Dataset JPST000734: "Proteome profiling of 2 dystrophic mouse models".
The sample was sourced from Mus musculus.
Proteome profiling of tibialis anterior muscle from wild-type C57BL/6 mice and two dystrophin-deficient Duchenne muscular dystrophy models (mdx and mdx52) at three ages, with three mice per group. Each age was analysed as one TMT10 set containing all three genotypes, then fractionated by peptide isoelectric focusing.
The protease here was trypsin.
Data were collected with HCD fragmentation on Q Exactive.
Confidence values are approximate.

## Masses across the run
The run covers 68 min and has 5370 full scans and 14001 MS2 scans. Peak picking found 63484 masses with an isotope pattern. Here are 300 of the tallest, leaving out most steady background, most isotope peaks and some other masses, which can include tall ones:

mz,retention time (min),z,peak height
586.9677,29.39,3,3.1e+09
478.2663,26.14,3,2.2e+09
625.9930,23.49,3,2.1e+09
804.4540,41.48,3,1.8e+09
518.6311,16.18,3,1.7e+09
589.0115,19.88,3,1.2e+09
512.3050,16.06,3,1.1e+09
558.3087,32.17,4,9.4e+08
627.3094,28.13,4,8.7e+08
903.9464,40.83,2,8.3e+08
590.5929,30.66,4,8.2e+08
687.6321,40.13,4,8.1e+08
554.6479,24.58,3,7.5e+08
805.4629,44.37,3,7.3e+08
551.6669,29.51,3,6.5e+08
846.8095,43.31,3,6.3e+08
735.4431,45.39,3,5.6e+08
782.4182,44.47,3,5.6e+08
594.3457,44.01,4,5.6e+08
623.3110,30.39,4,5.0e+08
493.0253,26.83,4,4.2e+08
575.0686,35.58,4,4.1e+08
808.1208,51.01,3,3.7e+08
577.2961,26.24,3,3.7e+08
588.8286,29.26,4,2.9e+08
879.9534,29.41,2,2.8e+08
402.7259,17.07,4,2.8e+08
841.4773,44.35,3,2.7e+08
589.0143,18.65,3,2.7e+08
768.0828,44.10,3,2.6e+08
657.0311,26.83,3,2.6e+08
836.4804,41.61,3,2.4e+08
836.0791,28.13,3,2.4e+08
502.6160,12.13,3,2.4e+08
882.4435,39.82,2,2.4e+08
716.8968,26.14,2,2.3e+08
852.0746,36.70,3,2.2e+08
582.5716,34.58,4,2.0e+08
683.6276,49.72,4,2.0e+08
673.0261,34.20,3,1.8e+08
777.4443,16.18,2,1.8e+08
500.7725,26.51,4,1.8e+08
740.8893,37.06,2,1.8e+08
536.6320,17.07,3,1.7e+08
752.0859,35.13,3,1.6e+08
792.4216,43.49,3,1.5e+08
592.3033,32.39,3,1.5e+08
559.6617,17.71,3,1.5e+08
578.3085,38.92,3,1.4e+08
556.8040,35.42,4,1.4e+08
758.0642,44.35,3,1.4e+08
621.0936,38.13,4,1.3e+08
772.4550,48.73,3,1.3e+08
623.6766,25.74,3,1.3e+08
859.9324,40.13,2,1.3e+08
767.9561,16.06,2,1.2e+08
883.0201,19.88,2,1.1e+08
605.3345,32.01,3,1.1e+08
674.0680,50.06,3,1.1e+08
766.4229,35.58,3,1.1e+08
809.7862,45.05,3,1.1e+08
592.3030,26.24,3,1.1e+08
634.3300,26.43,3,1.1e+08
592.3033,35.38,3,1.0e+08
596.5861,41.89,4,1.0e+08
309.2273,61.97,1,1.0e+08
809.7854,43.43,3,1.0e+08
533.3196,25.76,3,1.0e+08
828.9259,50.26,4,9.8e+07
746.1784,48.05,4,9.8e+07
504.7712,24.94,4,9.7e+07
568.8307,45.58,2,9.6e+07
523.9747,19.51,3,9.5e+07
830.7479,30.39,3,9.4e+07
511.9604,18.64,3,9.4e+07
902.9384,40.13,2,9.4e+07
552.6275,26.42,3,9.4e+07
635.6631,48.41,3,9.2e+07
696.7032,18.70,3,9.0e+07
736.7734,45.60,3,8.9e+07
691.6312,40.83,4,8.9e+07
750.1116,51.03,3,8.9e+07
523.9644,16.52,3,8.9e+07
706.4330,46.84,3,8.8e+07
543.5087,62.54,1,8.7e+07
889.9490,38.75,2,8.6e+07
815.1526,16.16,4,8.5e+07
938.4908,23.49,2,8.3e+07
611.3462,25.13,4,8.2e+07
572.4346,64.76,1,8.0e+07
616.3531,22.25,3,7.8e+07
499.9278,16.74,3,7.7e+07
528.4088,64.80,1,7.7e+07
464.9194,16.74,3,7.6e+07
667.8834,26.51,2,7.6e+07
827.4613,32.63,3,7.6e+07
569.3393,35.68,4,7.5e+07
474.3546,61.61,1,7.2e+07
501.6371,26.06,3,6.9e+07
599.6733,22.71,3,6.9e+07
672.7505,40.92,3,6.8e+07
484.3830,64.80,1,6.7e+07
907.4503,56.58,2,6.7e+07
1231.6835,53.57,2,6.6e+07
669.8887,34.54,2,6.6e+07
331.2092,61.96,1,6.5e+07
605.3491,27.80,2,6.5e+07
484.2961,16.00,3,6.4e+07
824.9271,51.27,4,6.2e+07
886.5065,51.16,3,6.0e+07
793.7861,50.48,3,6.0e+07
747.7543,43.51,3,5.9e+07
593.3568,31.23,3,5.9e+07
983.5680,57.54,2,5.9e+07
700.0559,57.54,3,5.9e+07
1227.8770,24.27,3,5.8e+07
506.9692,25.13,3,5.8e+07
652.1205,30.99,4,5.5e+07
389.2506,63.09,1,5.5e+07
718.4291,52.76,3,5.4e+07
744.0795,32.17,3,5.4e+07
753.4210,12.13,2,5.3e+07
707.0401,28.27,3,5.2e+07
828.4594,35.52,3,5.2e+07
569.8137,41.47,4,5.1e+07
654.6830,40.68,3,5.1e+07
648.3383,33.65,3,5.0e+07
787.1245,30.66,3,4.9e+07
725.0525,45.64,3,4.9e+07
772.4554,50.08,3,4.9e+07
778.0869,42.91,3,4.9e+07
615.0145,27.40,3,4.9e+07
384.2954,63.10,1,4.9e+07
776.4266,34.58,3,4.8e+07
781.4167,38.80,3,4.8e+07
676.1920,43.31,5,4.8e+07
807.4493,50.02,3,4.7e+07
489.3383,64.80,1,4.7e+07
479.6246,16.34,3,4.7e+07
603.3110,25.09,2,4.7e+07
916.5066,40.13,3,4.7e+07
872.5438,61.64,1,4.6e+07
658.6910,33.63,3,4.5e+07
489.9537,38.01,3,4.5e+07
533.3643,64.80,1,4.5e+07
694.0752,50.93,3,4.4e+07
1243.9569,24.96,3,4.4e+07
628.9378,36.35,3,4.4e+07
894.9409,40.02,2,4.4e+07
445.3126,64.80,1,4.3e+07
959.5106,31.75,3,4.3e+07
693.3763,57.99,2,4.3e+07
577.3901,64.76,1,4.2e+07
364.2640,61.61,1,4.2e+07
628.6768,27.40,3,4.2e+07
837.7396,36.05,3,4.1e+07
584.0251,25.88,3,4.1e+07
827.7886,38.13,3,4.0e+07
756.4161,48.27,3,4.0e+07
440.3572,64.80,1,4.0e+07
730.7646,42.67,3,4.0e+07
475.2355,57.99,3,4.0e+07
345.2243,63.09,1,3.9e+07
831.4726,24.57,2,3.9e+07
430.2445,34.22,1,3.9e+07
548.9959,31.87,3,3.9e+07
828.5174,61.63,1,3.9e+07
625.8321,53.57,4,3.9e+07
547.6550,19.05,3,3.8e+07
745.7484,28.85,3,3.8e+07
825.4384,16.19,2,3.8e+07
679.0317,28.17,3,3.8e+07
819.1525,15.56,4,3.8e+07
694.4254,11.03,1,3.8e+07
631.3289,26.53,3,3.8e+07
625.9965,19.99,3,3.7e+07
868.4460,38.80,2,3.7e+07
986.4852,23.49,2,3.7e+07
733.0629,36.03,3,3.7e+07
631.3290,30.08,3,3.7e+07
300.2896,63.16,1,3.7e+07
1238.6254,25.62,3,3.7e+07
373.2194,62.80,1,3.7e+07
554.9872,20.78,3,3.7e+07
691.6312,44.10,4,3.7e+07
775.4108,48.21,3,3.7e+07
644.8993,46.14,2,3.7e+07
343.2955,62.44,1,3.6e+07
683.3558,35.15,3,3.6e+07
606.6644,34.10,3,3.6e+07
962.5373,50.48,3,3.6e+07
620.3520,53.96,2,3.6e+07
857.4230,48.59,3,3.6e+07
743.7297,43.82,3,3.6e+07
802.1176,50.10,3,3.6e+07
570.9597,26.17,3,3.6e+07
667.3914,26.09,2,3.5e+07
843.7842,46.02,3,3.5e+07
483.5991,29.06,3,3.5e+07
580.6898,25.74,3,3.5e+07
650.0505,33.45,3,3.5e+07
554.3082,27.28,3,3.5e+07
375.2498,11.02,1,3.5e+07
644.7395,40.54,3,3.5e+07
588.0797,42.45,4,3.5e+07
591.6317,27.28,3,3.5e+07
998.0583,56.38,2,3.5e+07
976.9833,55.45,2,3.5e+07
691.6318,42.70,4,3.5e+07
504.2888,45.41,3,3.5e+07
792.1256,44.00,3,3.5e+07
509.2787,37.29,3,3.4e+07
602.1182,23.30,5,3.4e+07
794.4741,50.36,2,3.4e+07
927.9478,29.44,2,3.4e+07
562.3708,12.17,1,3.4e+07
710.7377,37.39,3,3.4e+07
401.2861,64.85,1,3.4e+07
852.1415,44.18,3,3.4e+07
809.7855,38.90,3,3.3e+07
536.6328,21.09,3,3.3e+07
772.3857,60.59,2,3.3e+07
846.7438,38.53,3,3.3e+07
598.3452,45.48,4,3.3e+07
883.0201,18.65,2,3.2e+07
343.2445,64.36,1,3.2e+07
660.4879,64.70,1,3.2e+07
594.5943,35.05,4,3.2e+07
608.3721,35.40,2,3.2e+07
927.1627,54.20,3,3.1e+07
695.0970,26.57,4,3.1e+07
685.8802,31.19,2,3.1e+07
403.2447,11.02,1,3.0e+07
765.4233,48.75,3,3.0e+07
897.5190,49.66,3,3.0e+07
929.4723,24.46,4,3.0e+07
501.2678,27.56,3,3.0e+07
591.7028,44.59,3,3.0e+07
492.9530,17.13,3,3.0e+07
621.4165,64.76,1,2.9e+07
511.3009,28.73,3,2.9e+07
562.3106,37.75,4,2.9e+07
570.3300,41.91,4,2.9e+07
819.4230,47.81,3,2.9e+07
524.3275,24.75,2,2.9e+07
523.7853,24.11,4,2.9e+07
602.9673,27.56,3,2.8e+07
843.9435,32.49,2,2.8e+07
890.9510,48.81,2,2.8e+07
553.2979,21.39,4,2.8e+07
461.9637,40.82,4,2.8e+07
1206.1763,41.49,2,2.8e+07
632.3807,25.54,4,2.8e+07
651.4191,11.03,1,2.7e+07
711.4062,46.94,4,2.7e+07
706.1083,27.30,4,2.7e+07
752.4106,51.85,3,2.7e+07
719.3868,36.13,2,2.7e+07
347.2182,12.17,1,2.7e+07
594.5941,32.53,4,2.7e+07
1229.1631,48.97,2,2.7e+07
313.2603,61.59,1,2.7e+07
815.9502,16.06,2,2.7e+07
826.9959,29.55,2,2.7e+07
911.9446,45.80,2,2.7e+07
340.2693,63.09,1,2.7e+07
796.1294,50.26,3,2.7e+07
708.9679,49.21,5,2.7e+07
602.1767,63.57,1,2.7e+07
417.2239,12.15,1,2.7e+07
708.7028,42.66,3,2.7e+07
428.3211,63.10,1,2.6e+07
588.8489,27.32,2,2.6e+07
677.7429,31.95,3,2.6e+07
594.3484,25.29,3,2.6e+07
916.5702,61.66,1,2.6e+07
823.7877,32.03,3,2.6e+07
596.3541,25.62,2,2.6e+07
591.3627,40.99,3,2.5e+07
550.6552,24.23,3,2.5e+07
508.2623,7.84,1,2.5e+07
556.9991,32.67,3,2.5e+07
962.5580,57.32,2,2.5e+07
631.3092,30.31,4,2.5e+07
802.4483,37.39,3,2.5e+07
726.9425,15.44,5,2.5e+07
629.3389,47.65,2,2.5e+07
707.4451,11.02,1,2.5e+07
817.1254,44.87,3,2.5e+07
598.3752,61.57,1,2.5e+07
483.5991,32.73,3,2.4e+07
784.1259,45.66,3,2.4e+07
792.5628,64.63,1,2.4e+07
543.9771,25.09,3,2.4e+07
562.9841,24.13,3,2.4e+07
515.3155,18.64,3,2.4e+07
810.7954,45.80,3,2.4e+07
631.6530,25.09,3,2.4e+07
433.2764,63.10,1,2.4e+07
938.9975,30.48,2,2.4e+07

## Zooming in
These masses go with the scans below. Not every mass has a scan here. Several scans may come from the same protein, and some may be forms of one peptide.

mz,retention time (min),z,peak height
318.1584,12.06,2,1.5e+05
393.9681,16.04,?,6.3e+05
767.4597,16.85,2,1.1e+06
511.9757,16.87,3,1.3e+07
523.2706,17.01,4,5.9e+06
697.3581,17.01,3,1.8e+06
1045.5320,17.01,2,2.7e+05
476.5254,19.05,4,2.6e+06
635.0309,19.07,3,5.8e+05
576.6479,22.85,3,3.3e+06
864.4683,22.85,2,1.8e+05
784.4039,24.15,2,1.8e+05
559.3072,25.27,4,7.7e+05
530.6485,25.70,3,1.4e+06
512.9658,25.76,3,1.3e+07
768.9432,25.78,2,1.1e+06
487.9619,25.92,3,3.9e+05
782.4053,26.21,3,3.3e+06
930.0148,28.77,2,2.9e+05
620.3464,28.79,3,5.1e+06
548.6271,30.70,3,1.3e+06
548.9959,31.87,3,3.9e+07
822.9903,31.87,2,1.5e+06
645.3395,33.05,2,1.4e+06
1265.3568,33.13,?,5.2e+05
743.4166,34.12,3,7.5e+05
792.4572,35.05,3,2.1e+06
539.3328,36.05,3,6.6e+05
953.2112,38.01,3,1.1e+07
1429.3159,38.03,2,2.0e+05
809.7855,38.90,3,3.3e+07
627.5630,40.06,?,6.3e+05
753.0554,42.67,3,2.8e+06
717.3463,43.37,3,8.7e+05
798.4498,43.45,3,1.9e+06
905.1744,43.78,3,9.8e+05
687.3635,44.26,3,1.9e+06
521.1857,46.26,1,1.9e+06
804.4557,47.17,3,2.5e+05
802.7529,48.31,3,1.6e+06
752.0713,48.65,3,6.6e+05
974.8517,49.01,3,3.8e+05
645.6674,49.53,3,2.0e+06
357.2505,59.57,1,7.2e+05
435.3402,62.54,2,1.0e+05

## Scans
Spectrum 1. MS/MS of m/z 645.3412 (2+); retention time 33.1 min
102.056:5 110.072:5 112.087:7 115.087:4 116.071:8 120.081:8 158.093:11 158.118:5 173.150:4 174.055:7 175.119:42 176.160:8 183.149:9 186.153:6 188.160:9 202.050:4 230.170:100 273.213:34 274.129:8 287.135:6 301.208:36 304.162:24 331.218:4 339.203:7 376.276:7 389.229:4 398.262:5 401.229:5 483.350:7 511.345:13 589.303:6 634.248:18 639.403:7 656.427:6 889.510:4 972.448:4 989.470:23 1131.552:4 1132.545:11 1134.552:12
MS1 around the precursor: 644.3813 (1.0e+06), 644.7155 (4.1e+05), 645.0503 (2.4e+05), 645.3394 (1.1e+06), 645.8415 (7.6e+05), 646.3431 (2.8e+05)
Top hit: [TMT6plex]-APIQW[Dioxidation]EER (prob. 90%)
From: Isocitrate dehydrogenase [NAD] subunit alpha, mitochondrial (Idh3a, Q9D6R2)
Peaks accounted for: 102.06 Imm-E, 112.09 Imm-R-NH3, 158.09 y1-NH3, 175.12 y1, 230.17 whole tag, 273.21 a1, 287.14 y2-NH3, 301.21 b1, 304.16 y2, 339.20 internal-PIQ, 398.26 b2, 483.35 a3, 511.35 b3, 634.25 y4-NH3, 639.40 b4, 972.45 y7-NH3, 989.47 y7

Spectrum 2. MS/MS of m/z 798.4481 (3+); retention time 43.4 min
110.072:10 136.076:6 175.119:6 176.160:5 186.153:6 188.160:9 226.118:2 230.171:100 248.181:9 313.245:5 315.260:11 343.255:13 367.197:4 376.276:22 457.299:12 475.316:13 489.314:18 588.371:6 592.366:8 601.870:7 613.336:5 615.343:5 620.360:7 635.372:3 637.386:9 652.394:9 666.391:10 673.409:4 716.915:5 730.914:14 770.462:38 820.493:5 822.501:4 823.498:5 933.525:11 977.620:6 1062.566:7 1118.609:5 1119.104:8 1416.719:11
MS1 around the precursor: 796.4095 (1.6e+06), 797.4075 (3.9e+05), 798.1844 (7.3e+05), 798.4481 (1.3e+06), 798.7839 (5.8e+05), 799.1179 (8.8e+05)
Top hit: [TMT6plex]-LNYK[TMT6plex]PQEEYPD[Dehydrated]LSK[TMT6plex] (prob. 60%); alternatively [TMT6plex]-LNYK[TMT6plex]PQEEYPDLS[Dehydrated]K[TMT6plex] (prob. 25%)
From: Creatine kinase M-type (Ckm, P07310)
Peaks accounted for, assuming the first: 136.08 Imm-Y, 226.12 internal-PQ, 230.17 whole tag, 315.26 a1, 343.26 b1, 376.28 y1, 457.30 b2, 489.31 b4^2, 592.37 a3, 601.87 b6^2, 620.36 b3, 635.37 internal-NYK[TMT6plex], 666.39 b7^2, 673.41 y4, 730.91 b8^2, 770.46 y5, 933.53 y6, 977.62 b4, 1062.57 y7, 1416.72 y10

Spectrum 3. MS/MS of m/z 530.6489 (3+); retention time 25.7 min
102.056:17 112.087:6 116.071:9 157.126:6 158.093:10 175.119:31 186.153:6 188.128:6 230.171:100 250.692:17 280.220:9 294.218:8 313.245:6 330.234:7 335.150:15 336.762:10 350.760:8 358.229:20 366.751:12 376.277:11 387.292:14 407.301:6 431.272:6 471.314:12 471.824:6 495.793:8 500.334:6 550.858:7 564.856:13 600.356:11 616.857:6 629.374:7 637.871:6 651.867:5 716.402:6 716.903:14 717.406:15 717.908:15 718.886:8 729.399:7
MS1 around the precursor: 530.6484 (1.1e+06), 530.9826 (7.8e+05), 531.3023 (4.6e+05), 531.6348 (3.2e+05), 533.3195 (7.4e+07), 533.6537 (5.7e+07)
Top hit: [TMT6plex]-QELEESK[TMT6plex]IR (prob. 70%)
Peaks accounted for: 102.06 Imm-E, 112.09 Imm-R-NH3, 158.09 y1-NH3, 175.12 y1, 230.17 whole tag, 330.23 a1, 358.23 b1, 366.75 y4^2, 431.27 y5^2, 495.79 y6^2, 600.36 b3, 616.86 y8^2, 651.87 b7^2, 729.40 b4

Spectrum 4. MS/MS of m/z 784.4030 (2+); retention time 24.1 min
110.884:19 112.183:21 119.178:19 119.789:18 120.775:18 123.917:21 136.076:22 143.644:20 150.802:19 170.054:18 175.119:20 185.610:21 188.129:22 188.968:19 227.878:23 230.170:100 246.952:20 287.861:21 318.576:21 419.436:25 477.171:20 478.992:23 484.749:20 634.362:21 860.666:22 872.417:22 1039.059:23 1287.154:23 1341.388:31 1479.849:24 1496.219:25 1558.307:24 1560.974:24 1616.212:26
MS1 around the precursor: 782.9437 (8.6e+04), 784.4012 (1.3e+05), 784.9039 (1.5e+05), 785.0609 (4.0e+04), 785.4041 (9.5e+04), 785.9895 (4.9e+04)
Top hit: no confident match

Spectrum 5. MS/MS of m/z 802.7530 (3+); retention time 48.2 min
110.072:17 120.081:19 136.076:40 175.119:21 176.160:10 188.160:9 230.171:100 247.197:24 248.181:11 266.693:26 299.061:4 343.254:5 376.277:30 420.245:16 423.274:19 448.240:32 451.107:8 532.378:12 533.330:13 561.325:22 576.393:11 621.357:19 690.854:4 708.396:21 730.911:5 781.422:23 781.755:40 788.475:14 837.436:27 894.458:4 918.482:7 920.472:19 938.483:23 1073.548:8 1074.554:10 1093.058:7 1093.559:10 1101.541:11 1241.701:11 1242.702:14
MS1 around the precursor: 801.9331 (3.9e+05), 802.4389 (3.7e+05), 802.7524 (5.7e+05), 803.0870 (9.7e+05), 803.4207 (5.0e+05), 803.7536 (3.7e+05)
Top hit: [TMT6plex]-W[Dioxidation]LFETYPM[Oxidation]SELAEK[TMT6plex]R (prob. 85%)
From: Xin actin-binding repeat-containing protein 1 (Xirp1, O70373)
Peaks accounted for: 120.08 Imm-F, 136.08 Imm-Y, 175.12 y1, 230.17 whole tag, 266.69 y2^2, 420.25 a1, 423.27 y5^2, 448.24 b1, 532.38 y2, 533.33 a2, 561.33 b2, 708.40 b3, 781.42 p-CH4SO^3, 781.76 p-CH4SO^3+i, 837.44 b4, 920.47 b5-H2O, 938.48 b5, 1073.55 a6, 1074.55 a6+i, 1101.54 b6, 1241.70 y9-CH4SO, 1242.70 y9-CH4SO+i

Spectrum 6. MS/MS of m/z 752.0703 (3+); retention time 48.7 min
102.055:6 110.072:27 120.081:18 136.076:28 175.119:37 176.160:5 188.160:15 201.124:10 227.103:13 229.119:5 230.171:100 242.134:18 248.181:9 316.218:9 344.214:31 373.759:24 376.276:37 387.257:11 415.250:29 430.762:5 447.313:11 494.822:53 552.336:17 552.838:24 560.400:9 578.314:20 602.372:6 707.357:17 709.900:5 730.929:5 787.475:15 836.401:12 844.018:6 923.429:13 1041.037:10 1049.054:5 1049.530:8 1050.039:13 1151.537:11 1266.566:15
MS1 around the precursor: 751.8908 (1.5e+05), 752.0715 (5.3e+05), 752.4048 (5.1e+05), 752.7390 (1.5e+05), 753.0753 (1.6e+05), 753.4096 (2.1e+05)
Top hit: no confident match

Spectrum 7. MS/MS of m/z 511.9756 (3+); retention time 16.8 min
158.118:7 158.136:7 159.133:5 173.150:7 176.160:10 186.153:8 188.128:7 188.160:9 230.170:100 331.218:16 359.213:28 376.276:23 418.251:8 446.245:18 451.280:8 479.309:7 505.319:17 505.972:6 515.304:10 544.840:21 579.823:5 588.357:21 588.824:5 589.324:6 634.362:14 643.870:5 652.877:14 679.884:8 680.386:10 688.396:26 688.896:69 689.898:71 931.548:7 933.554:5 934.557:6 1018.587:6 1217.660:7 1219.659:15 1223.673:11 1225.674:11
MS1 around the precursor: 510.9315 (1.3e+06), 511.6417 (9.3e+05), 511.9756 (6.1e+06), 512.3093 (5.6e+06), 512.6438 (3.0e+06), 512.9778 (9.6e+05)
Top hit: [TMT6plex]-ESPK[TMT6plex]EEK[TMT6plex] (prob. 98%)
From: Neurofilament medium polypeptide (Nefm, P08553)
Peaks accounted for: 230.17 whole tag, 331.22 a1, 359.21 b1, 376.28 y1, 418.25 a2, 446.25 b2, 505.32 y2, 505.97 p-H2O^3, 515.30 b5^2, 544.84 y5^2, 579.82 b6^2, 588.36 y6^2, 634.36 y3

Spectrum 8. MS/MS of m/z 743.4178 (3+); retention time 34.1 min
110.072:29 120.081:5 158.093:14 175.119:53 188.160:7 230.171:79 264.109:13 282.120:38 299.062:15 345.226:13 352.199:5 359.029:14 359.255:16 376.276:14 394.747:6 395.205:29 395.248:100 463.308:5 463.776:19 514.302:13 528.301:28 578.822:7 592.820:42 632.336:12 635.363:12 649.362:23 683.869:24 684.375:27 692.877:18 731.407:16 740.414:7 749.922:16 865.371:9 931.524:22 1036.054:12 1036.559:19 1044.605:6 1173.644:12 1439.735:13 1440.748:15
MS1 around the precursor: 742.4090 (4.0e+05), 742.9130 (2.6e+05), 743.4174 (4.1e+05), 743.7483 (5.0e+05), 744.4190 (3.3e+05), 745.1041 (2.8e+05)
Top hit: [TMT6plex]-SK[TMT6plex]DHEELSLVASEAVR (prob. 99%)
From: Carboxypeptidase B2 (Cpb2, Q9JHH6)
Peaks accounted for: 110.07 Imm-H, 158.09 y1-NH3, 175.12 y1, 230.17 whole tag, 345.23 y3, 395.25 b3^2, 463.78 b4^2, 528.30 b5^2, 578.82 y11-NH3^2, 592.82 b6^2, 632.34 y6, 649.36 b7^2, 683.87 b8-H2O^2, 684.38 b8-H2O^2+i, 692.88 b8^2, 731.41 y7, 740.41 b9-H2O^2, 931.52 y9, 1044.61 y10, 1173.64 y11, 1439.74 y13, 1440.75 y13+i

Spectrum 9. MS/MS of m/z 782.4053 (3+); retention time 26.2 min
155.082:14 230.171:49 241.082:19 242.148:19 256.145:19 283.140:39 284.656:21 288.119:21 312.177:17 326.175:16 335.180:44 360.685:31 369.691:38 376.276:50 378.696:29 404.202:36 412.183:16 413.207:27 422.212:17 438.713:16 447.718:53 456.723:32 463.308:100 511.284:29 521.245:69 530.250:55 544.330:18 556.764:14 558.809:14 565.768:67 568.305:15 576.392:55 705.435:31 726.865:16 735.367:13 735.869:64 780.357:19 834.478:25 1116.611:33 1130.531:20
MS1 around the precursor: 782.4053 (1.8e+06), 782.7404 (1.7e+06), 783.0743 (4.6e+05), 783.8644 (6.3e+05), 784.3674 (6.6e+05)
Top hit: [TMT6plex]-GSHGTSSSEAVPGQEELSK[TMT6plex] (prob. 99%)
From: Rab11 family-interacting protein 5 (Rab11fip5, Q8R361)
Peaks accounted for: 155.08 internal-PG, 230.17 whole tag, 256.15 b3^2, 283.14 internal-PGQ, 284.66 b4^2, 288.12 internal-SEA, 326.18 b5-H2O^2, 335.18 b5^2, 369.69 b6-H2O^2, 376.28 y1, 378.70 b6^2, 412.18 internal-PGQE, 413.21 b7-H2O^2, 422.21 b7^2, 456.72 b8-H2O^2, 463.31 y2, 511.28 b3, 521.25 b9-H2O^2, 530.25 b9^2, 556.76 b10-H2O^2, 558.81 y8^2, 565.77 b10^2, 568.31 b4, 576.39 y3, 705.44 y4, 834.48 y5, 1116.61 y8, 1130.53 b10

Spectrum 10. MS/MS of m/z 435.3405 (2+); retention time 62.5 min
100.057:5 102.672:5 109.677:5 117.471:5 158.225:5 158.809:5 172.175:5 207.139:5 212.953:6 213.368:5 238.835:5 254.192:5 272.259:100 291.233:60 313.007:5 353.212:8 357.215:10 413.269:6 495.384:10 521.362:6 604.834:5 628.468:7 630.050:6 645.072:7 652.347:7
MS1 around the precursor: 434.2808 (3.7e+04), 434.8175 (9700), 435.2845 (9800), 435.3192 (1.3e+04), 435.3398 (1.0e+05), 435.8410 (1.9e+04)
Top hit: unassigned

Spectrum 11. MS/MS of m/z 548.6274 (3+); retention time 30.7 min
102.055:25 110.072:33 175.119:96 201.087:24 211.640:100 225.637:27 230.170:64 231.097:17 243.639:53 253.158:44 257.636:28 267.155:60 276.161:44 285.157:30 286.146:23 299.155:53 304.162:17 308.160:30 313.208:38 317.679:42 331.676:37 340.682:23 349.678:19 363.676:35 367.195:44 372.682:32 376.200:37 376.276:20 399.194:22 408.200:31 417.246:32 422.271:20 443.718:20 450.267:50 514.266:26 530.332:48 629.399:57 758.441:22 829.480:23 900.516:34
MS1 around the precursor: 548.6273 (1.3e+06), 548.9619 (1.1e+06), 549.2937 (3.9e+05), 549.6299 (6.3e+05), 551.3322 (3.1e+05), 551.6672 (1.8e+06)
Top hit: [TMT6plex]-M[Oxidation]HTEAAEVLLER (prob. 95%)
From: 3-hydroxyisobutyryl-CoA hydrolase, mitochondrial (Hibch, Q8QZS1)
Peaks accounted for: 102.06 Imm-E, 110.07 Imm-H, 175.12 y1, 201.09 internal-EA, 230.17 whole tag, 231.10 internal-TE, 257.64 b2^2, 299.16 b3-H2O^2, 304.16 y2, 308.16 b3^2, 363.68 b4-H2O^2, 372.68 b4^2, 399.19 b5-H2O^2, 408.20 b5^2, 417.25 y3, 443.72 b6^2, 450.27 b2-CH4SO, 514.27 b2, 530.33 y4, 629.40 y5, 758.44 y6, 829.48 y7, 900.52 y8

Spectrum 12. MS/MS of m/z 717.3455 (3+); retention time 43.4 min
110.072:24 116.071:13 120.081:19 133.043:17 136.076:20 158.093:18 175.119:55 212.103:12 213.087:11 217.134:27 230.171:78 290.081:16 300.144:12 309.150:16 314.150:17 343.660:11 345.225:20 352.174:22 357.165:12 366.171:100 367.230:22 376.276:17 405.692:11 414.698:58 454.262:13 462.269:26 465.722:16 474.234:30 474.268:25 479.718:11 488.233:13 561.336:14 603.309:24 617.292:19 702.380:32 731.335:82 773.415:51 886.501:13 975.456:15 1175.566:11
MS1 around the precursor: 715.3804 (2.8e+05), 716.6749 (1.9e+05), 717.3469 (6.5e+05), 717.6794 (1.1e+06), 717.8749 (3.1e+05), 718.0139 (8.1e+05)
Top hit: [TMT6plex]-HSM[Dioxidation]NPFC[Carbamidomethyl]EIAVEEAVR (prob. 90%)
From: Electron transfer flavoprotein subunit beta (Etfb, Q9DCW4)
Peaks accounted for: 110.07 Imm-H, 120.08 Imm-F, 133.04 Imm-C(cam), 158.09 y1-NH3, 175.12 y1, 212.10 internal-NP, 230.17 whole tag, 290.08 internal-C[Carbamidomethyl]E, 300.14 b3-H2O^2, 309.15 b3^2, 345.23 y3, 357.17 b4-H2O^2, 366.17 b4^2, 367.23 b1, 405.69 b5-H2O^2, 414.70 b5^2, 454.26 b2, 474.27 y4, 479.72 b6-NH3^2, 488.23 b6^2, 603.31 y5, 617.29 b3, 702.38 y6, 731.34 b4, 773.42 y7, 886.50 y8, 975.46 b6, 1175.57 y10

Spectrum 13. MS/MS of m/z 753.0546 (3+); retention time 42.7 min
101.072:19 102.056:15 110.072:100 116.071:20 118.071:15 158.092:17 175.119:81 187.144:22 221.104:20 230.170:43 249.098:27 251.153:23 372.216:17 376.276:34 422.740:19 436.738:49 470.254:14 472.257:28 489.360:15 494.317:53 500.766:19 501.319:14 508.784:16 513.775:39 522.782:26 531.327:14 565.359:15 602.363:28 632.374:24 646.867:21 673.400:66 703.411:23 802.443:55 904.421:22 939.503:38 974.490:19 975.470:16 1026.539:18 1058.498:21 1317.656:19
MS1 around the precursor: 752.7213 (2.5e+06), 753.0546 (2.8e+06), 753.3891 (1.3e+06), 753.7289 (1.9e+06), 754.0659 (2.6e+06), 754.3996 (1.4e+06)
Top hit: not identified

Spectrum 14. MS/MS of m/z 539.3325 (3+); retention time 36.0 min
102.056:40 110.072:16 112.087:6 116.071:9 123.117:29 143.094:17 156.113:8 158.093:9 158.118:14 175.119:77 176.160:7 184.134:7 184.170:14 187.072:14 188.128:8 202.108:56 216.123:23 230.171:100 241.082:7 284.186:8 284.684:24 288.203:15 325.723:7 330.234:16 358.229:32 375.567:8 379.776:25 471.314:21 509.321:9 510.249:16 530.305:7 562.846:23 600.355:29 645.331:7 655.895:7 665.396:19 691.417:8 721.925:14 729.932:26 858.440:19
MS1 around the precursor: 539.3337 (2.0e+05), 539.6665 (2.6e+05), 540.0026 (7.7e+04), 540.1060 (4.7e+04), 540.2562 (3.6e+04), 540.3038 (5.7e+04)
Top hit: [TMT6plex]-QELEELK[TMT6plex]IR (prob. 90%)
From: Phosphoinositide 3-kinase regulatory subunit 4 (Pik3r4, Q8VD65)
Peaks accounted for: 102.06 Imm-E, 112.09 Imm-R-NH3, 158.09 y1-NH3, 175.12 y1, 230.17 whole tag, 288.20 y2, 330.23 a1, 358.23 b1, 379.78 y4^2, 600.36 b3, 655.90 b7-H2O^2, 858.44 b5

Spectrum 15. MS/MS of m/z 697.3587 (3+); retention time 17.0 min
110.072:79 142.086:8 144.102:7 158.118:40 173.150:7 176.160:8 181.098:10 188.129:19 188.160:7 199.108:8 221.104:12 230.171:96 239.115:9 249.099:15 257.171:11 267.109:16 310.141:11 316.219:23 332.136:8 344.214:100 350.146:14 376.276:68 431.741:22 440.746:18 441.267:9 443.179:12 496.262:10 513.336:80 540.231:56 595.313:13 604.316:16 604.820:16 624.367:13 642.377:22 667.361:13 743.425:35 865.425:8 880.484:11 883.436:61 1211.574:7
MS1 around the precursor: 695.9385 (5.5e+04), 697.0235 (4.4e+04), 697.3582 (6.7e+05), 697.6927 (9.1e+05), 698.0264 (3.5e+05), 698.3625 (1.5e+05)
Top hit: [TMT6plex]-NPPETDPTEHTEHK[TMT6plex] (prob. 99%)
From: Carboxylesterase 1C (Ces1c, P23953)
Peaks accounted for: 110.07 Imm-H, 181.10 internal-PT-H2O, 199.11 internal-PT, 221.10 internal-HT-H2O, 230.17 whole tag, 239.12 internal-HT, 249.10 internal-EH-H2O, 257.17 y2^2, 267.11 internal-EH, 316.22 a1, 344.21 b1, 376.28 y1, 431.74 y5-H2O^2, 440.75 y5^2, 441.27 b2, 443.18 internal-PETD, 496.26 y6-H2O^2, 513.34 y2, 540.23 internal-PPETD, 595.31 y8-H2O^2, 604.32 y8^2, 604.82 y8^2+i, 624.37 y3-H2O, 642.38 y3, 667.36 b4, 743.43 y4, 865.43 b6-H2O, 880.48 y5, 883.44 b6

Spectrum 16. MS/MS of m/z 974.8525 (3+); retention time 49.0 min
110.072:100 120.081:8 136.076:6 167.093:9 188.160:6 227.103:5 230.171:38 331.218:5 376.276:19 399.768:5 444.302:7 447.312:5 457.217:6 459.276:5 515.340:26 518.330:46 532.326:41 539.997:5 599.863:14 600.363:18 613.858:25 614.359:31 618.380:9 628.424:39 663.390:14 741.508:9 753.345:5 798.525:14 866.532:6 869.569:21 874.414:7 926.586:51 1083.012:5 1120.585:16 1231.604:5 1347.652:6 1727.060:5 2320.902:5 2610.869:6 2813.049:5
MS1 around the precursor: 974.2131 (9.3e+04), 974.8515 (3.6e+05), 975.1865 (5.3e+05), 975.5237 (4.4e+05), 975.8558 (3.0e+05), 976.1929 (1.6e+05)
Top hit: [TMT6plex]-TIAILGAGHYVYADQPEEFNQK[TMT6plex] (prob. 99%)
From: 1-acylglycerol-3-phosphate O-acyltransferase ABHD5 (Abhd5, Q9DBL9)
Peaks accounted for: 110.07 Imm-H, 120.08 Imm-F, 136.08 Imm-Y, 227.10 internal-PE, 230.17 whole tag, 331.22 b1, 376.28 y1, 444.30 b2, 457.22 internal-GHYV, 515.34 b3, 532.33 b9^2, 600.36 y3-H2O, 613.86 b10^2, 614.36 b10^2+i, 618.38 y3, 628.42 b4, 663.39 b11^2, 741.51 b5, 798.53 b6, 869.57 b7, 926.59 b8, 1083.01 y17-NH3^2, 1120.59 y7

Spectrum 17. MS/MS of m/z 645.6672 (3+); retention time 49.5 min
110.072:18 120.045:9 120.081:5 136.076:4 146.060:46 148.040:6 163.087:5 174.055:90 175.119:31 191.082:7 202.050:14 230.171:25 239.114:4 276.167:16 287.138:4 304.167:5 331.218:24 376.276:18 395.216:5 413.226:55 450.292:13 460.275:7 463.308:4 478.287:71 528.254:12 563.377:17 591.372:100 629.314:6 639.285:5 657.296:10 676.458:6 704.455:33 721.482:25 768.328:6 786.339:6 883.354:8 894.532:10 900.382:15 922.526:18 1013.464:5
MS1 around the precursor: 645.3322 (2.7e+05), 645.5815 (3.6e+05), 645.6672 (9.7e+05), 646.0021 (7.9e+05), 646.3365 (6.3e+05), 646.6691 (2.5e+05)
Top hit: [TMT6plex]-TFLIW[Dioxidation]INEEDHTR (prob. 90%)
From: Creatine kinase S-type, mitochondrial (Ckmt2, Q6P8J7)
Peaks accounted for: 110.07 Imm-H, 120.08 Imm-F, 175.12 y1, 230.17 whole tag, 239.11 internal-HT, 276.17 y2, 331.22 b1, 395.22 y3-H2O, 413.23 y3, 450.29 a2, 460.28 b2-H2O, 478.29 b2, 528.25 y4, 563.38 a3, 591.37 b3, 639.29 y5-H2O, 657.30 y5, 676.46 a4, 704.46 b4, 768.33 y6-H2O, 786.34 y6, 883.35 y7-NH3, 894.53 a5, 900.38 y7, 922.53 b5, 1013.46 y8

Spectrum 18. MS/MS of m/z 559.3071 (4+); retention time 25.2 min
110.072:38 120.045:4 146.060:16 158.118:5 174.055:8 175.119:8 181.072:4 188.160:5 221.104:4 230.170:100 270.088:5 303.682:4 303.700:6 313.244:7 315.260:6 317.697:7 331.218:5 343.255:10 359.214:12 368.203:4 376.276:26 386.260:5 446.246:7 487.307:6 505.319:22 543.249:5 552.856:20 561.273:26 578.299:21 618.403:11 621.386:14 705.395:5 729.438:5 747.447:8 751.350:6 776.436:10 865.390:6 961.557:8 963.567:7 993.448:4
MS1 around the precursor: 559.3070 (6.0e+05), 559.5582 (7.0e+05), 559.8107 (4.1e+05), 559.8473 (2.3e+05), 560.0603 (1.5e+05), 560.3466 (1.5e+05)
Top hit: [TMT6plex]-ESDW[Trp->Kynurenin]NQHK[TMT6plex]ELEK[TMT6plex] (prob. 90%)
From: Myc box-dependent-interacting protein 1 (Bin1, O08539)
Peaks accounted for: 110.07 Imm-H, 230.17 whole tag, 331.22 a1, 359.21 b1, 376.28 y1, 446.25 b2, 487.31 y2-H2O, 505.32 y2, 552.86 y5^2, 561.27 b3, 618.40 y3, 621.39 y6^2, 729.44 y4-H2O, 747.45 y4, 751.35 b4, 865.39 b5, 993.45 b6

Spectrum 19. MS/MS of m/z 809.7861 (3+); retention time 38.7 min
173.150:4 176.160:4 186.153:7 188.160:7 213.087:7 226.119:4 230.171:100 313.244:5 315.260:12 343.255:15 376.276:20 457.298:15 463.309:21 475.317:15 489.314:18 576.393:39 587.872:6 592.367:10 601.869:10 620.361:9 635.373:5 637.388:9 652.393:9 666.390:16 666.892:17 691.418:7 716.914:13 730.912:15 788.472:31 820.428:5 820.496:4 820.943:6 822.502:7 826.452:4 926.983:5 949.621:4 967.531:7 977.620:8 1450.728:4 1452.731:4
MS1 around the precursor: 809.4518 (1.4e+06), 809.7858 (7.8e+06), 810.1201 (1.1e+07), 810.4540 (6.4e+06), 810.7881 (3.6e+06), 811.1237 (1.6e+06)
Top hit: unidentified

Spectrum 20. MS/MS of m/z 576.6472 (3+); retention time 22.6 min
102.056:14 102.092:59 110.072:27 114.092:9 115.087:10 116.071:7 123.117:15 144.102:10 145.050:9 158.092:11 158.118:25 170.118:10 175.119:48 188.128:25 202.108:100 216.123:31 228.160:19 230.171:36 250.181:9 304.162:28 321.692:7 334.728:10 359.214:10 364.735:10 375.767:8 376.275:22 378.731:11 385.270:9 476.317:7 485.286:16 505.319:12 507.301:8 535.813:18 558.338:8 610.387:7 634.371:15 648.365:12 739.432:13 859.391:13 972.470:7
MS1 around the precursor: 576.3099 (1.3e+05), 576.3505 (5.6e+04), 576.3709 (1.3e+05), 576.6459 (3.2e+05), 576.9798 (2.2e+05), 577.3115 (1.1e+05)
Top hit: [TMT6plex]-LRQELGSGPQEER (prob. 99%)
From: Rab-interacting lysosomal protein (Rilp, Q5ND29)
Peaks accounted for: 102.06 Imm-E, 158.09 y1-NH3, 175.12 y1, 230.17 whole tag, 250.18 b2^2, 304.16 y2, 378.73 b4^2, 507.30 b7^2, 535.81 b8^2, 610.39 b3-NH3, 648.37 b10^2, 739.43 b4-NH3, 859.39 y8, 972.47 y9

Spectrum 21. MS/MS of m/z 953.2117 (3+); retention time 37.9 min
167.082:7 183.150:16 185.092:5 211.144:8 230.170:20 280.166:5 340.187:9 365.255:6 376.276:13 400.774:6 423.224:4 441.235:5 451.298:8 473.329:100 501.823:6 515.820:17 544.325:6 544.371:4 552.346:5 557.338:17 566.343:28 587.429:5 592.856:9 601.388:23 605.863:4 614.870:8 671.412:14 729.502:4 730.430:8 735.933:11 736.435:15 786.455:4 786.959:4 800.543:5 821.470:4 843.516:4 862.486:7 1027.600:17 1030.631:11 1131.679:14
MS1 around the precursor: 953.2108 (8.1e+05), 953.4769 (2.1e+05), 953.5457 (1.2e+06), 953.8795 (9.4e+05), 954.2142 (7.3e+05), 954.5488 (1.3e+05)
Top hit: [TMT6plex]-K[TMT6plex]AAATETPIETSTAPSLEGAPK[TMT6plex] (prob. 99%)
From: Nascent polypeptide-associated complex subunit alpha, muscle-specific form (Naca, P70670)
Peaks accounted for: 167.08 internal-PS-H2O, 183.15 internal-PI-CO, 185.09 internal-PS, 211.14 internal-PI, 230.17 whole tag, 340.19 internal-PIE, 365.26 b3^2, 376.28 y1, 400.77 b4^2, 441.24 internal-ETPI, 451.30 b5^2, 473.33 y2, 515.82 b6^2, 544.37 y3, 557.34 b7-H2O^2, 566.34 b7^2, 587.43 b1, 601.39 y4, 605.86 b8-H2O^2, 614.87 b8^2, 671.41 b9^2, 729.50 b3, 730.43 y5, 735.93 b10^2, 736.44 b10^2+i, 786.46 b11^2, 786.96 b11^2+i, 800.54 b4, 843.52 y6, 1027.60 y8, 1030.63 b6, 1131.68 b7

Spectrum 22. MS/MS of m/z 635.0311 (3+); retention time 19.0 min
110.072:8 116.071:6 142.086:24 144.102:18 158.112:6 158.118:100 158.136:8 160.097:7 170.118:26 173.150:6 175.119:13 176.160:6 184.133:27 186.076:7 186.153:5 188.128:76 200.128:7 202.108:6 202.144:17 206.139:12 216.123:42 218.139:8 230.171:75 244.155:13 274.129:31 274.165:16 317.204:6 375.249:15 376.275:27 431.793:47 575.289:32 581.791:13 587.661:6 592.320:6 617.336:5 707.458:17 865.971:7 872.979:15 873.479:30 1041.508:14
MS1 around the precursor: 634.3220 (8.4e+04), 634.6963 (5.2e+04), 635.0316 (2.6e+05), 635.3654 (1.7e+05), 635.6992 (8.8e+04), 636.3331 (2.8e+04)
Top hit: [TMT6plex]-SEEITHDK[TMT6plex]EK[TMT6plex] (prob. 90%)
From: E3 ubiquitin-protein ligase UBR1 (Ubr1, O70481)
Peaks accounted for: 110.07 Imm-H, 230.17 whole tag, 317.20 b1, 376.28 y1, 431.79 y3^2, 575.29 b3, 1041.51 b7

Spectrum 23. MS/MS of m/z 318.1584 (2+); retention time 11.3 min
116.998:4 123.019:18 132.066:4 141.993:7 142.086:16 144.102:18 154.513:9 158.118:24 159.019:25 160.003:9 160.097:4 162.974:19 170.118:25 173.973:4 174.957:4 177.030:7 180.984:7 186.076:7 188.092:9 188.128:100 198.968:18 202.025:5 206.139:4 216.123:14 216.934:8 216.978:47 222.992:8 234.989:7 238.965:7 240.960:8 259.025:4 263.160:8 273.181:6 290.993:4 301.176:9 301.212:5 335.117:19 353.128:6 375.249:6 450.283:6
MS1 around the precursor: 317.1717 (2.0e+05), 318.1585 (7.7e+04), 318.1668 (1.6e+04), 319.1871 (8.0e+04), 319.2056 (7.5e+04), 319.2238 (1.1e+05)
Top hit: unidentified

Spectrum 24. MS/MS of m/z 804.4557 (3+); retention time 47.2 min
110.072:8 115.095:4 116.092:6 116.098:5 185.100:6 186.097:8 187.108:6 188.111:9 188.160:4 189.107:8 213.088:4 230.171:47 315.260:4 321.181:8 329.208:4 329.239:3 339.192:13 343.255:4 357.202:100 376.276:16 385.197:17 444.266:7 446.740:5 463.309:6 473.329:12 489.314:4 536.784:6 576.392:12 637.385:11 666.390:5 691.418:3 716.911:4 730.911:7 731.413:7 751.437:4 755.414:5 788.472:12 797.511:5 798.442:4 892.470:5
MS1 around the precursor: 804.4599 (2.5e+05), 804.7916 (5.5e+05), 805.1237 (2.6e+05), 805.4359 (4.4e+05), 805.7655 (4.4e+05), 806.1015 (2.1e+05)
Top hit: [TMT6plex]-LNYK[TMT6plex]PQEEYPDLSK[TMT6plex] (prob. 99%)
From: Creatine kinase M-type (Ckm, P07310)
Peaks accounted for: 230.17 whole tag, 315.26 a1, 343.26 b1, 376.28 y1, 463.31 y2, 489.31 b4^2, 576.39 y3, 666.39 b7^2, 691.42 y4, 730.91 b8^2, 731.41 b8^2+i, 788.47 y5, 798.44 p-H2O^3

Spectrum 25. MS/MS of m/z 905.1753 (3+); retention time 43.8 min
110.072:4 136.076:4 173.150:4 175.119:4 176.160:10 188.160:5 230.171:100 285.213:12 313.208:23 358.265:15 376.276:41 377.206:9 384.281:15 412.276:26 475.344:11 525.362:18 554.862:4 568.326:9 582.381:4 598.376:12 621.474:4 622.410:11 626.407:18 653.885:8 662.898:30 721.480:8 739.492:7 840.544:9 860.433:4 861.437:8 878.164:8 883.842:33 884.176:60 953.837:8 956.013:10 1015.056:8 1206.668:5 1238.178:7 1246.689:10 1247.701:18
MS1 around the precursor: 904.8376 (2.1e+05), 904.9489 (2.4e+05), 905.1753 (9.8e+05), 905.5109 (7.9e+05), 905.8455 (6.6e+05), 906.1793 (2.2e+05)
Top hit: [TMT6plex]-M[Oxidation]VLTLTQQNDESK[TMT6plex]EFVK[TMT6plex] (prob. 99%)
From: Pericentriolar material 1 protein (Pcm1, Q9R0L6)
Peaks accounted for: 230.17 whole tag, 358.27 y1-H2O, 376.28 y1, 377.21 b1, 412.28 b2-CH4SO, 475.34 y2, 525.36 b3-CH4SO, 554.86 y5^2, 598.38 y6^2, 622.41 y3, 626.41 b4-CH4SO, 662.90 y7^2, 739.49 b5-CH4SO, 840.54 b6-CH4SO, 883.84 p-CH4SO^3, 884.18 p-CH4SO^3+i, 956.01 y12^2

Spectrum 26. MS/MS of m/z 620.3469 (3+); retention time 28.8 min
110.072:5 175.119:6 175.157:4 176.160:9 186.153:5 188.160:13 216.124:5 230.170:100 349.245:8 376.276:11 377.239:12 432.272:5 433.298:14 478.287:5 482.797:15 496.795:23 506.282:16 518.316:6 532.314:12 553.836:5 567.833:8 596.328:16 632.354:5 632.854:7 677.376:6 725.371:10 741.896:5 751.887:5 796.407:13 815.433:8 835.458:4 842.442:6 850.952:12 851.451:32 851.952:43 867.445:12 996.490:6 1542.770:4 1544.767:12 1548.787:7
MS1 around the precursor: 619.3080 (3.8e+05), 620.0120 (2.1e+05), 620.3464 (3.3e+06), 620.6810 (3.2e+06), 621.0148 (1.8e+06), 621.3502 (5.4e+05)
Top hit: [TMT6plex]-FEK[TMT6plex]EAAEM[Dioxidation]GK[TMT6plex] (prob. 90%)
From: Elongation factor 1-alpha 2 (Eef1a2, P62631) (or a close relative)
Peaks accounted for: 230.17 whole tag, 349.25 a1, 376.28 y1, 377.24 b1, 432.27 b3^2, 433.30 y2, 478.29 a2, 496.80 b4^2, 506.28 b2, 532.31 b5^2, 567.83 b6^2, 596.33 y3, 632.35 b7^2, 632.85 b7^2+i, 677.38 y8^2, 725.37 y4, 741.90 y9^2, 796.41 y5, 867.45 y6, 996.49 y7

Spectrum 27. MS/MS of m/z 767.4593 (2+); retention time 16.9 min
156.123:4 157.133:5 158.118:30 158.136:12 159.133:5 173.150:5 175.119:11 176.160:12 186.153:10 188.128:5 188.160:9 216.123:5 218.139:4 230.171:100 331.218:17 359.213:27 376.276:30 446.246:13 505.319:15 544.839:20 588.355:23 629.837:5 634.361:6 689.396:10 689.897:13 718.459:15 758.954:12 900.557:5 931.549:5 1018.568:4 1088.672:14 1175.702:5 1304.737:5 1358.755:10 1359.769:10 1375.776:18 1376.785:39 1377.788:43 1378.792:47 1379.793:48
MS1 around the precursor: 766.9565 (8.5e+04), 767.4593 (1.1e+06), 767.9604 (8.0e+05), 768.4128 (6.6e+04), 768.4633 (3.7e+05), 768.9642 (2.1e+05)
The same neutral mass as scan 7, at another charge and at about the same time. Recurring here: that scan's b1, b2, y1, y2, y3, y5^2 and y6^2.
Top hit: [TMT6plex]-ESPK[TMT6plex]EEK[TMT6plex] (prob. 95%)
From: Neurofilament medium polypeptide (Nefm, P08553)
Peaks accounted for: 230.17 whole tag, 331.22 a1, 359.21 b1, 376.28 y1, 446.25 b2, 505.32 y2, 544.84 y5^2, 588.36 y6^2, 634.36 y3, 900.56 b4, 1088.67 y5, 1175.70 y6

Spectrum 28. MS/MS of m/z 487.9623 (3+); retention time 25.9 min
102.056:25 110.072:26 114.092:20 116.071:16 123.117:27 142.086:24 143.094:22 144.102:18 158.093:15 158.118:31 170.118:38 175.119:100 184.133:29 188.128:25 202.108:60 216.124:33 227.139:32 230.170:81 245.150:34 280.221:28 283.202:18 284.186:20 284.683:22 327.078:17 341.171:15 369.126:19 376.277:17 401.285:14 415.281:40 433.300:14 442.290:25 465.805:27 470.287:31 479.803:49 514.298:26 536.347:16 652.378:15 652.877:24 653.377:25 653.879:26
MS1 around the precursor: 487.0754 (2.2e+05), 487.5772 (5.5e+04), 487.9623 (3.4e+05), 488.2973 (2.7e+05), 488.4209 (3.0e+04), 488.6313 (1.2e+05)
Top hit: [TMT6plex]-K[TMT6plex]IEESIER (prob. 90%)
From: Cadherin-like and PC-esterase domain containing 1 (Cped1, B2RX70)
Peaks accounted for: 102.06 Imm-E, 158.09 y1-NH3, 175.12 y1, 230.17 whole tag, 415.28 b3^2, 479.80 b4^2

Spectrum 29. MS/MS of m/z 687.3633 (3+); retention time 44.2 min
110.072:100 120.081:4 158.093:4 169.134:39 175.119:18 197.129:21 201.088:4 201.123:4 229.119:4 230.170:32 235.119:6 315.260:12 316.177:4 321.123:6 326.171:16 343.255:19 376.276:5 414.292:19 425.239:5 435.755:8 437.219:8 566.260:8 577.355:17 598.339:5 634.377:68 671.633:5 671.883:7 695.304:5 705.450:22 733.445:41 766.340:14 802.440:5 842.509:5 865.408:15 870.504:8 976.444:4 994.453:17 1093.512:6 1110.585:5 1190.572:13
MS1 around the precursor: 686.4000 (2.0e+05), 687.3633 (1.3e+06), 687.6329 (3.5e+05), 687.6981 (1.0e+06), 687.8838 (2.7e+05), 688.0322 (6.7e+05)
Top hit: [TMT6plex]-LAYGVHPVEVAEEVM[Dioxidation]R (prob. 90%)
From: Dehydrogenase/reductase SDR family member 7C (Dhrs7c, Q8CHS7)
Peaks accounted for: 110.07 Imm-H, 158.09 y1-NH3, 169.13 internal-PV-CO, 175.12 y1, 197.13 internal-PV, 201.09 internal-AE, 201.12 internal-VE-CO, 229.12 internal-VE, 230.17 whole tag, 235.12 internal-HP, 315.26 a1, 321.12 y2-NH3, 326.17 internal-PVE, 343.26 b1, 414.29 b2, 425.24 internal-PVEV, 435.76 b6^2, 437.22 y3, 566.26 y4, 577.36 b3, 598.34 b9^2, 634.38 b4, 695.30 y5, 705.45 a5, 733.45 b5, 766.34 y6, 842.51 a6, 865.41 y7, 870.50 b6, 976.44 y8-H2O, 994.45 y8, 1093.51 y9, 1190.57 y10

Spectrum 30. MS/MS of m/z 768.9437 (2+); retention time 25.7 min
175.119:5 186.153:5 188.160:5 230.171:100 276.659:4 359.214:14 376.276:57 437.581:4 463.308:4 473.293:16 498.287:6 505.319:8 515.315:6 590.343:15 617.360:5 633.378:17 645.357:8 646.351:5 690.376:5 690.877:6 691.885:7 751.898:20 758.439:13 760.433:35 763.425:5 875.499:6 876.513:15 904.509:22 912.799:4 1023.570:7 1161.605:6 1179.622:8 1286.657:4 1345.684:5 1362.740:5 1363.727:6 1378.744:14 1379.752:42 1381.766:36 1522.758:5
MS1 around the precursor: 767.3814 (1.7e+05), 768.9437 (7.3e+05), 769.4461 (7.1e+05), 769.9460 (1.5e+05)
Top hit: [TMT6plex]-ERFIEQEK[TMT6plex] (prob. 99%)
From: Plectin (Plec, Q9QXS1)
Peaks accounted for: 230.17 whole tag, 359.21 b1, 376.28 y1, 498.29 b2-NH3, 505.32 y2, 515.32 b2, 633.38 y3, 645.36 b3-NH3, 758.44 b4-NH3, 760.43 p-NH3^2, 875.50 y5, 876.51 a5, 904.51 b5, 1161.61 b7

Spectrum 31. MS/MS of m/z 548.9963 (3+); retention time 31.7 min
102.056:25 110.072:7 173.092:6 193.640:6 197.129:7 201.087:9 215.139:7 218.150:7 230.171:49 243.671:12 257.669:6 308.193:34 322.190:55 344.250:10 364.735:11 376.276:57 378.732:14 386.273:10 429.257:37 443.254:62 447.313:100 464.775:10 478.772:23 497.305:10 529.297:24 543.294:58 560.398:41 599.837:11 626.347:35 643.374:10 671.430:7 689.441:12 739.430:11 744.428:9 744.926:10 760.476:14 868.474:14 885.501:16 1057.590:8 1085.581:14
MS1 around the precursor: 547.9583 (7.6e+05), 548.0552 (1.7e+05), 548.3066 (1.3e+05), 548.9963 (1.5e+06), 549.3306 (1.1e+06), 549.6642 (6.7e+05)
Top hit: [TMT6plex]-RQELEAELAK[TMT6plex] (prob. 99%)
From: Plectin (Plec, Q9QXS1)
Peaks accounted for: 102.06 Imm-E, 173.09 internal-EA-CO, 193.64 b1^2, 201.09 internal-EA, 230.17 whole tag, 257.67 b2^2, 322.19 b3^2, 376.28 y1, 378.73 b4^2, 386.27 b1, 443.25 b5^2, 447.31 y2, 478.77 b6^2, 497.31 b2-NH3, 543.29 b7^2, 560.40 y3, 599.84 b8^2, 626.35 b3-NH3, 643.37 b3, 671.43 y4-H2O, 689.44 y4, 739.43 b4-NH3, 760.48 y5, 868.47 b5-NH3, 885.50 b5, 1057.59 a7, 1085.58 b7

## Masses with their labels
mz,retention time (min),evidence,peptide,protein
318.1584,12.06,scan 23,unknown,-
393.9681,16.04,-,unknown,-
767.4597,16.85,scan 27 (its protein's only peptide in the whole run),[TMT6plex]-ESPK[TMT6plex]EEK[TMT6plex],Nefm (rests on one peptide)
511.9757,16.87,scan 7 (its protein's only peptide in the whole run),[TMT6plex]-ESPK[TMT6plex]EEK[TMT6plex],Nefm (rests on one peptide)
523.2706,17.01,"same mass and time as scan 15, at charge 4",[TMT6plex]-NPPETDPTEHTEHK[TMT6plex],Ces1c
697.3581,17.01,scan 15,[TMT6plex]-NPPETDPTEHTEHK[TMT6plex],Ces1c
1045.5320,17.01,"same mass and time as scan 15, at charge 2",[TMT6plex]-NPPETDPTEHTEHK[TMT6plex],Ces1c
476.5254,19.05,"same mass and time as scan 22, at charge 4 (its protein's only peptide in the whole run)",[TMT6plex]-SEEITHDK[TMT6plex]EK[TMT6plex],Ubr1 (rests on one peptide)
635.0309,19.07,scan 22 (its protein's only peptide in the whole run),[TMT6plex]-SEEITHDK[TMT6plex]EK[TMT6plex],Ubr1 (rests on one peptide)
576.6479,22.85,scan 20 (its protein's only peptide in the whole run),[TMT6plex]-LRQELGSGPQEER,Rilp (rests on one peptide)
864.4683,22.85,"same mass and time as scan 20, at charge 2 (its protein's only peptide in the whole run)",[TMT6plex]-LRQELGSGPQEER,Rilp (rests on one peptide)
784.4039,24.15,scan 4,unknown,-
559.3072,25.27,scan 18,[TMT6plex]-ESDW[Trp->Kynurenin]NQHK[TMT6plex]ELEK[TMT6plex],Bin1
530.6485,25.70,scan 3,[TMT6plex]-QELEESK[TMT6plex]IR (uncertain),-
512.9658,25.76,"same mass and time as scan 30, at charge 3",[TMT6plex]-ERFIEQEK[TMT6plex],Plec
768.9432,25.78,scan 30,[TMT6plex]-ERFIEQEK[TMT6plex],Plec
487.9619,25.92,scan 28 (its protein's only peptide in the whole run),[TMT6plex]-K[TMT6plex]IEESIER,Cped1 (rests on one peptide)
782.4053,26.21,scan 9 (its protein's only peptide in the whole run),[TMT6plex]-GSHGTSSSEAVPGQEELSK[TMT6plex],Rab11fip5 (rests on one peptide)
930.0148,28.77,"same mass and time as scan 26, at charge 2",[TMT6plex]-FEK[TMT6plex]EAAEM[Dioxidation]GK[TMT6plex],Eef1a2 (or a close relative)
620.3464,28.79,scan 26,[TMT6plex]-FEK[TMT6plex]EAAEM[Dioxidation]GK[TMT6plex],Eef1a2 (or a close relative)
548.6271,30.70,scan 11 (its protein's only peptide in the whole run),[TMT6plex]-M[Oxidation]HTEAAEVLLER,Hibch (rests on one peptide)
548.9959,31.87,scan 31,[TMT6plex]-RQELEAELAK[TMT6plex],Plec
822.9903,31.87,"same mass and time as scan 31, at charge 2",[TMT6plex]-RQELEAELAK[TMT6plex],Plec
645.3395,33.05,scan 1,[TMT6plex]-APIQW[Dioxidation]EER,Idh3a
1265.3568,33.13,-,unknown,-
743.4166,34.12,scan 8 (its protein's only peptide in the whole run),[TMT6plex]-SK[TMT6plex]DHEELSLVASEAVR,Cpb2 (rests on one peptide)
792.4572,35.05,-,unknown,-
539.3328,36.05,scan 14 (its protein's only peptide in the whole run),[TMT6plex]-QELEELK[TMT6plex]IR,Pik3r4 (rests on one peptide)
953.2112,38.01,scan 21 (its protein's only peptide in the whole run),[TMT6plex]-K[TMT6plex]AAATETPIETSTAPSLEGAPK[TMT6plex],Naca (rests on one peptide)
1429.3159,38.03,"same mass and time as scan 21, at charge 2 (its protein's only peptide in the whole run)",[TMT6plex]-K[TMT6plex]AAATETPIETSTAPSLEGAPK[TMT6plex],Naca (rests on one peptide)
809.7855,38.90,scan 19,unknown,-
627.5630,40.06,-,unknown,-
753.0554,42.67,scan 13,unknown,-
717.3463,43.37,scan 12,[TMT6plex]-HSM[Dioxidation]NPFC[Carbamidomethyl]EIAVEEAVR,Etfb
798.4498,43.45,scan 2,[TMT6plex]-LNYK[TMT6plex]PQEEYPD[Dehydrated]LSK[TMT6plex] (site uncertain),Ckm
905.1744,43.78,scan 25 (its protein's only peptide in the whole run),[TMT6plex]-M[Oxidation]VLTLTQQNDESK[TMT6plex]EFVK[TMT6plex],Pcm1 (rests on one peptide)
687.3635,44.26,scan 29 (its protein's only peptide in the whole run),[TMT6plex]-LAYGVHPVEVAEEVM[Dioxidation]R,Dhrs7c (rests on one peptide)
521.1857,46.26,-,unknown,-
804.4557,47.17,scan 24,[TMT6plex]-LNYK[TMT6plex]PQEEYPDLSK[TMT6plex],Ckm
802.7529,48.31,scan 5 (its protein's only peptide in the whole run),[TMT6plex]-W[Dioxidation]LFETYPM[Oxidation]SELAEK[TMT6plex]R,Xirp1 (rests on one peptide)
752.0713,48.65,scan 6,unknown,-
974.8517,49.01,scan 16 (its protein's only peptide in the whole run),[TMT6plex]-TIAILGAGHYVYADQPEEFNQK[TMT6plex],Abhd5 (rests on one peptide)
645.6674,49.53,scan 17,[TMT6plex]-TFLIW[Dioxidation]INEEDHTR,Ckmt2
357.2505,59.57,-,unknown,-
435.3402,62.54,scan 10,unknown,-

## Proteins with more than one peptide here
- Scans 30 and 31: 2 peptides of Plectin (Plec, Q9QXS1). These scans cover residues 1895-1904 and 2651-2658 of its 4691 residues.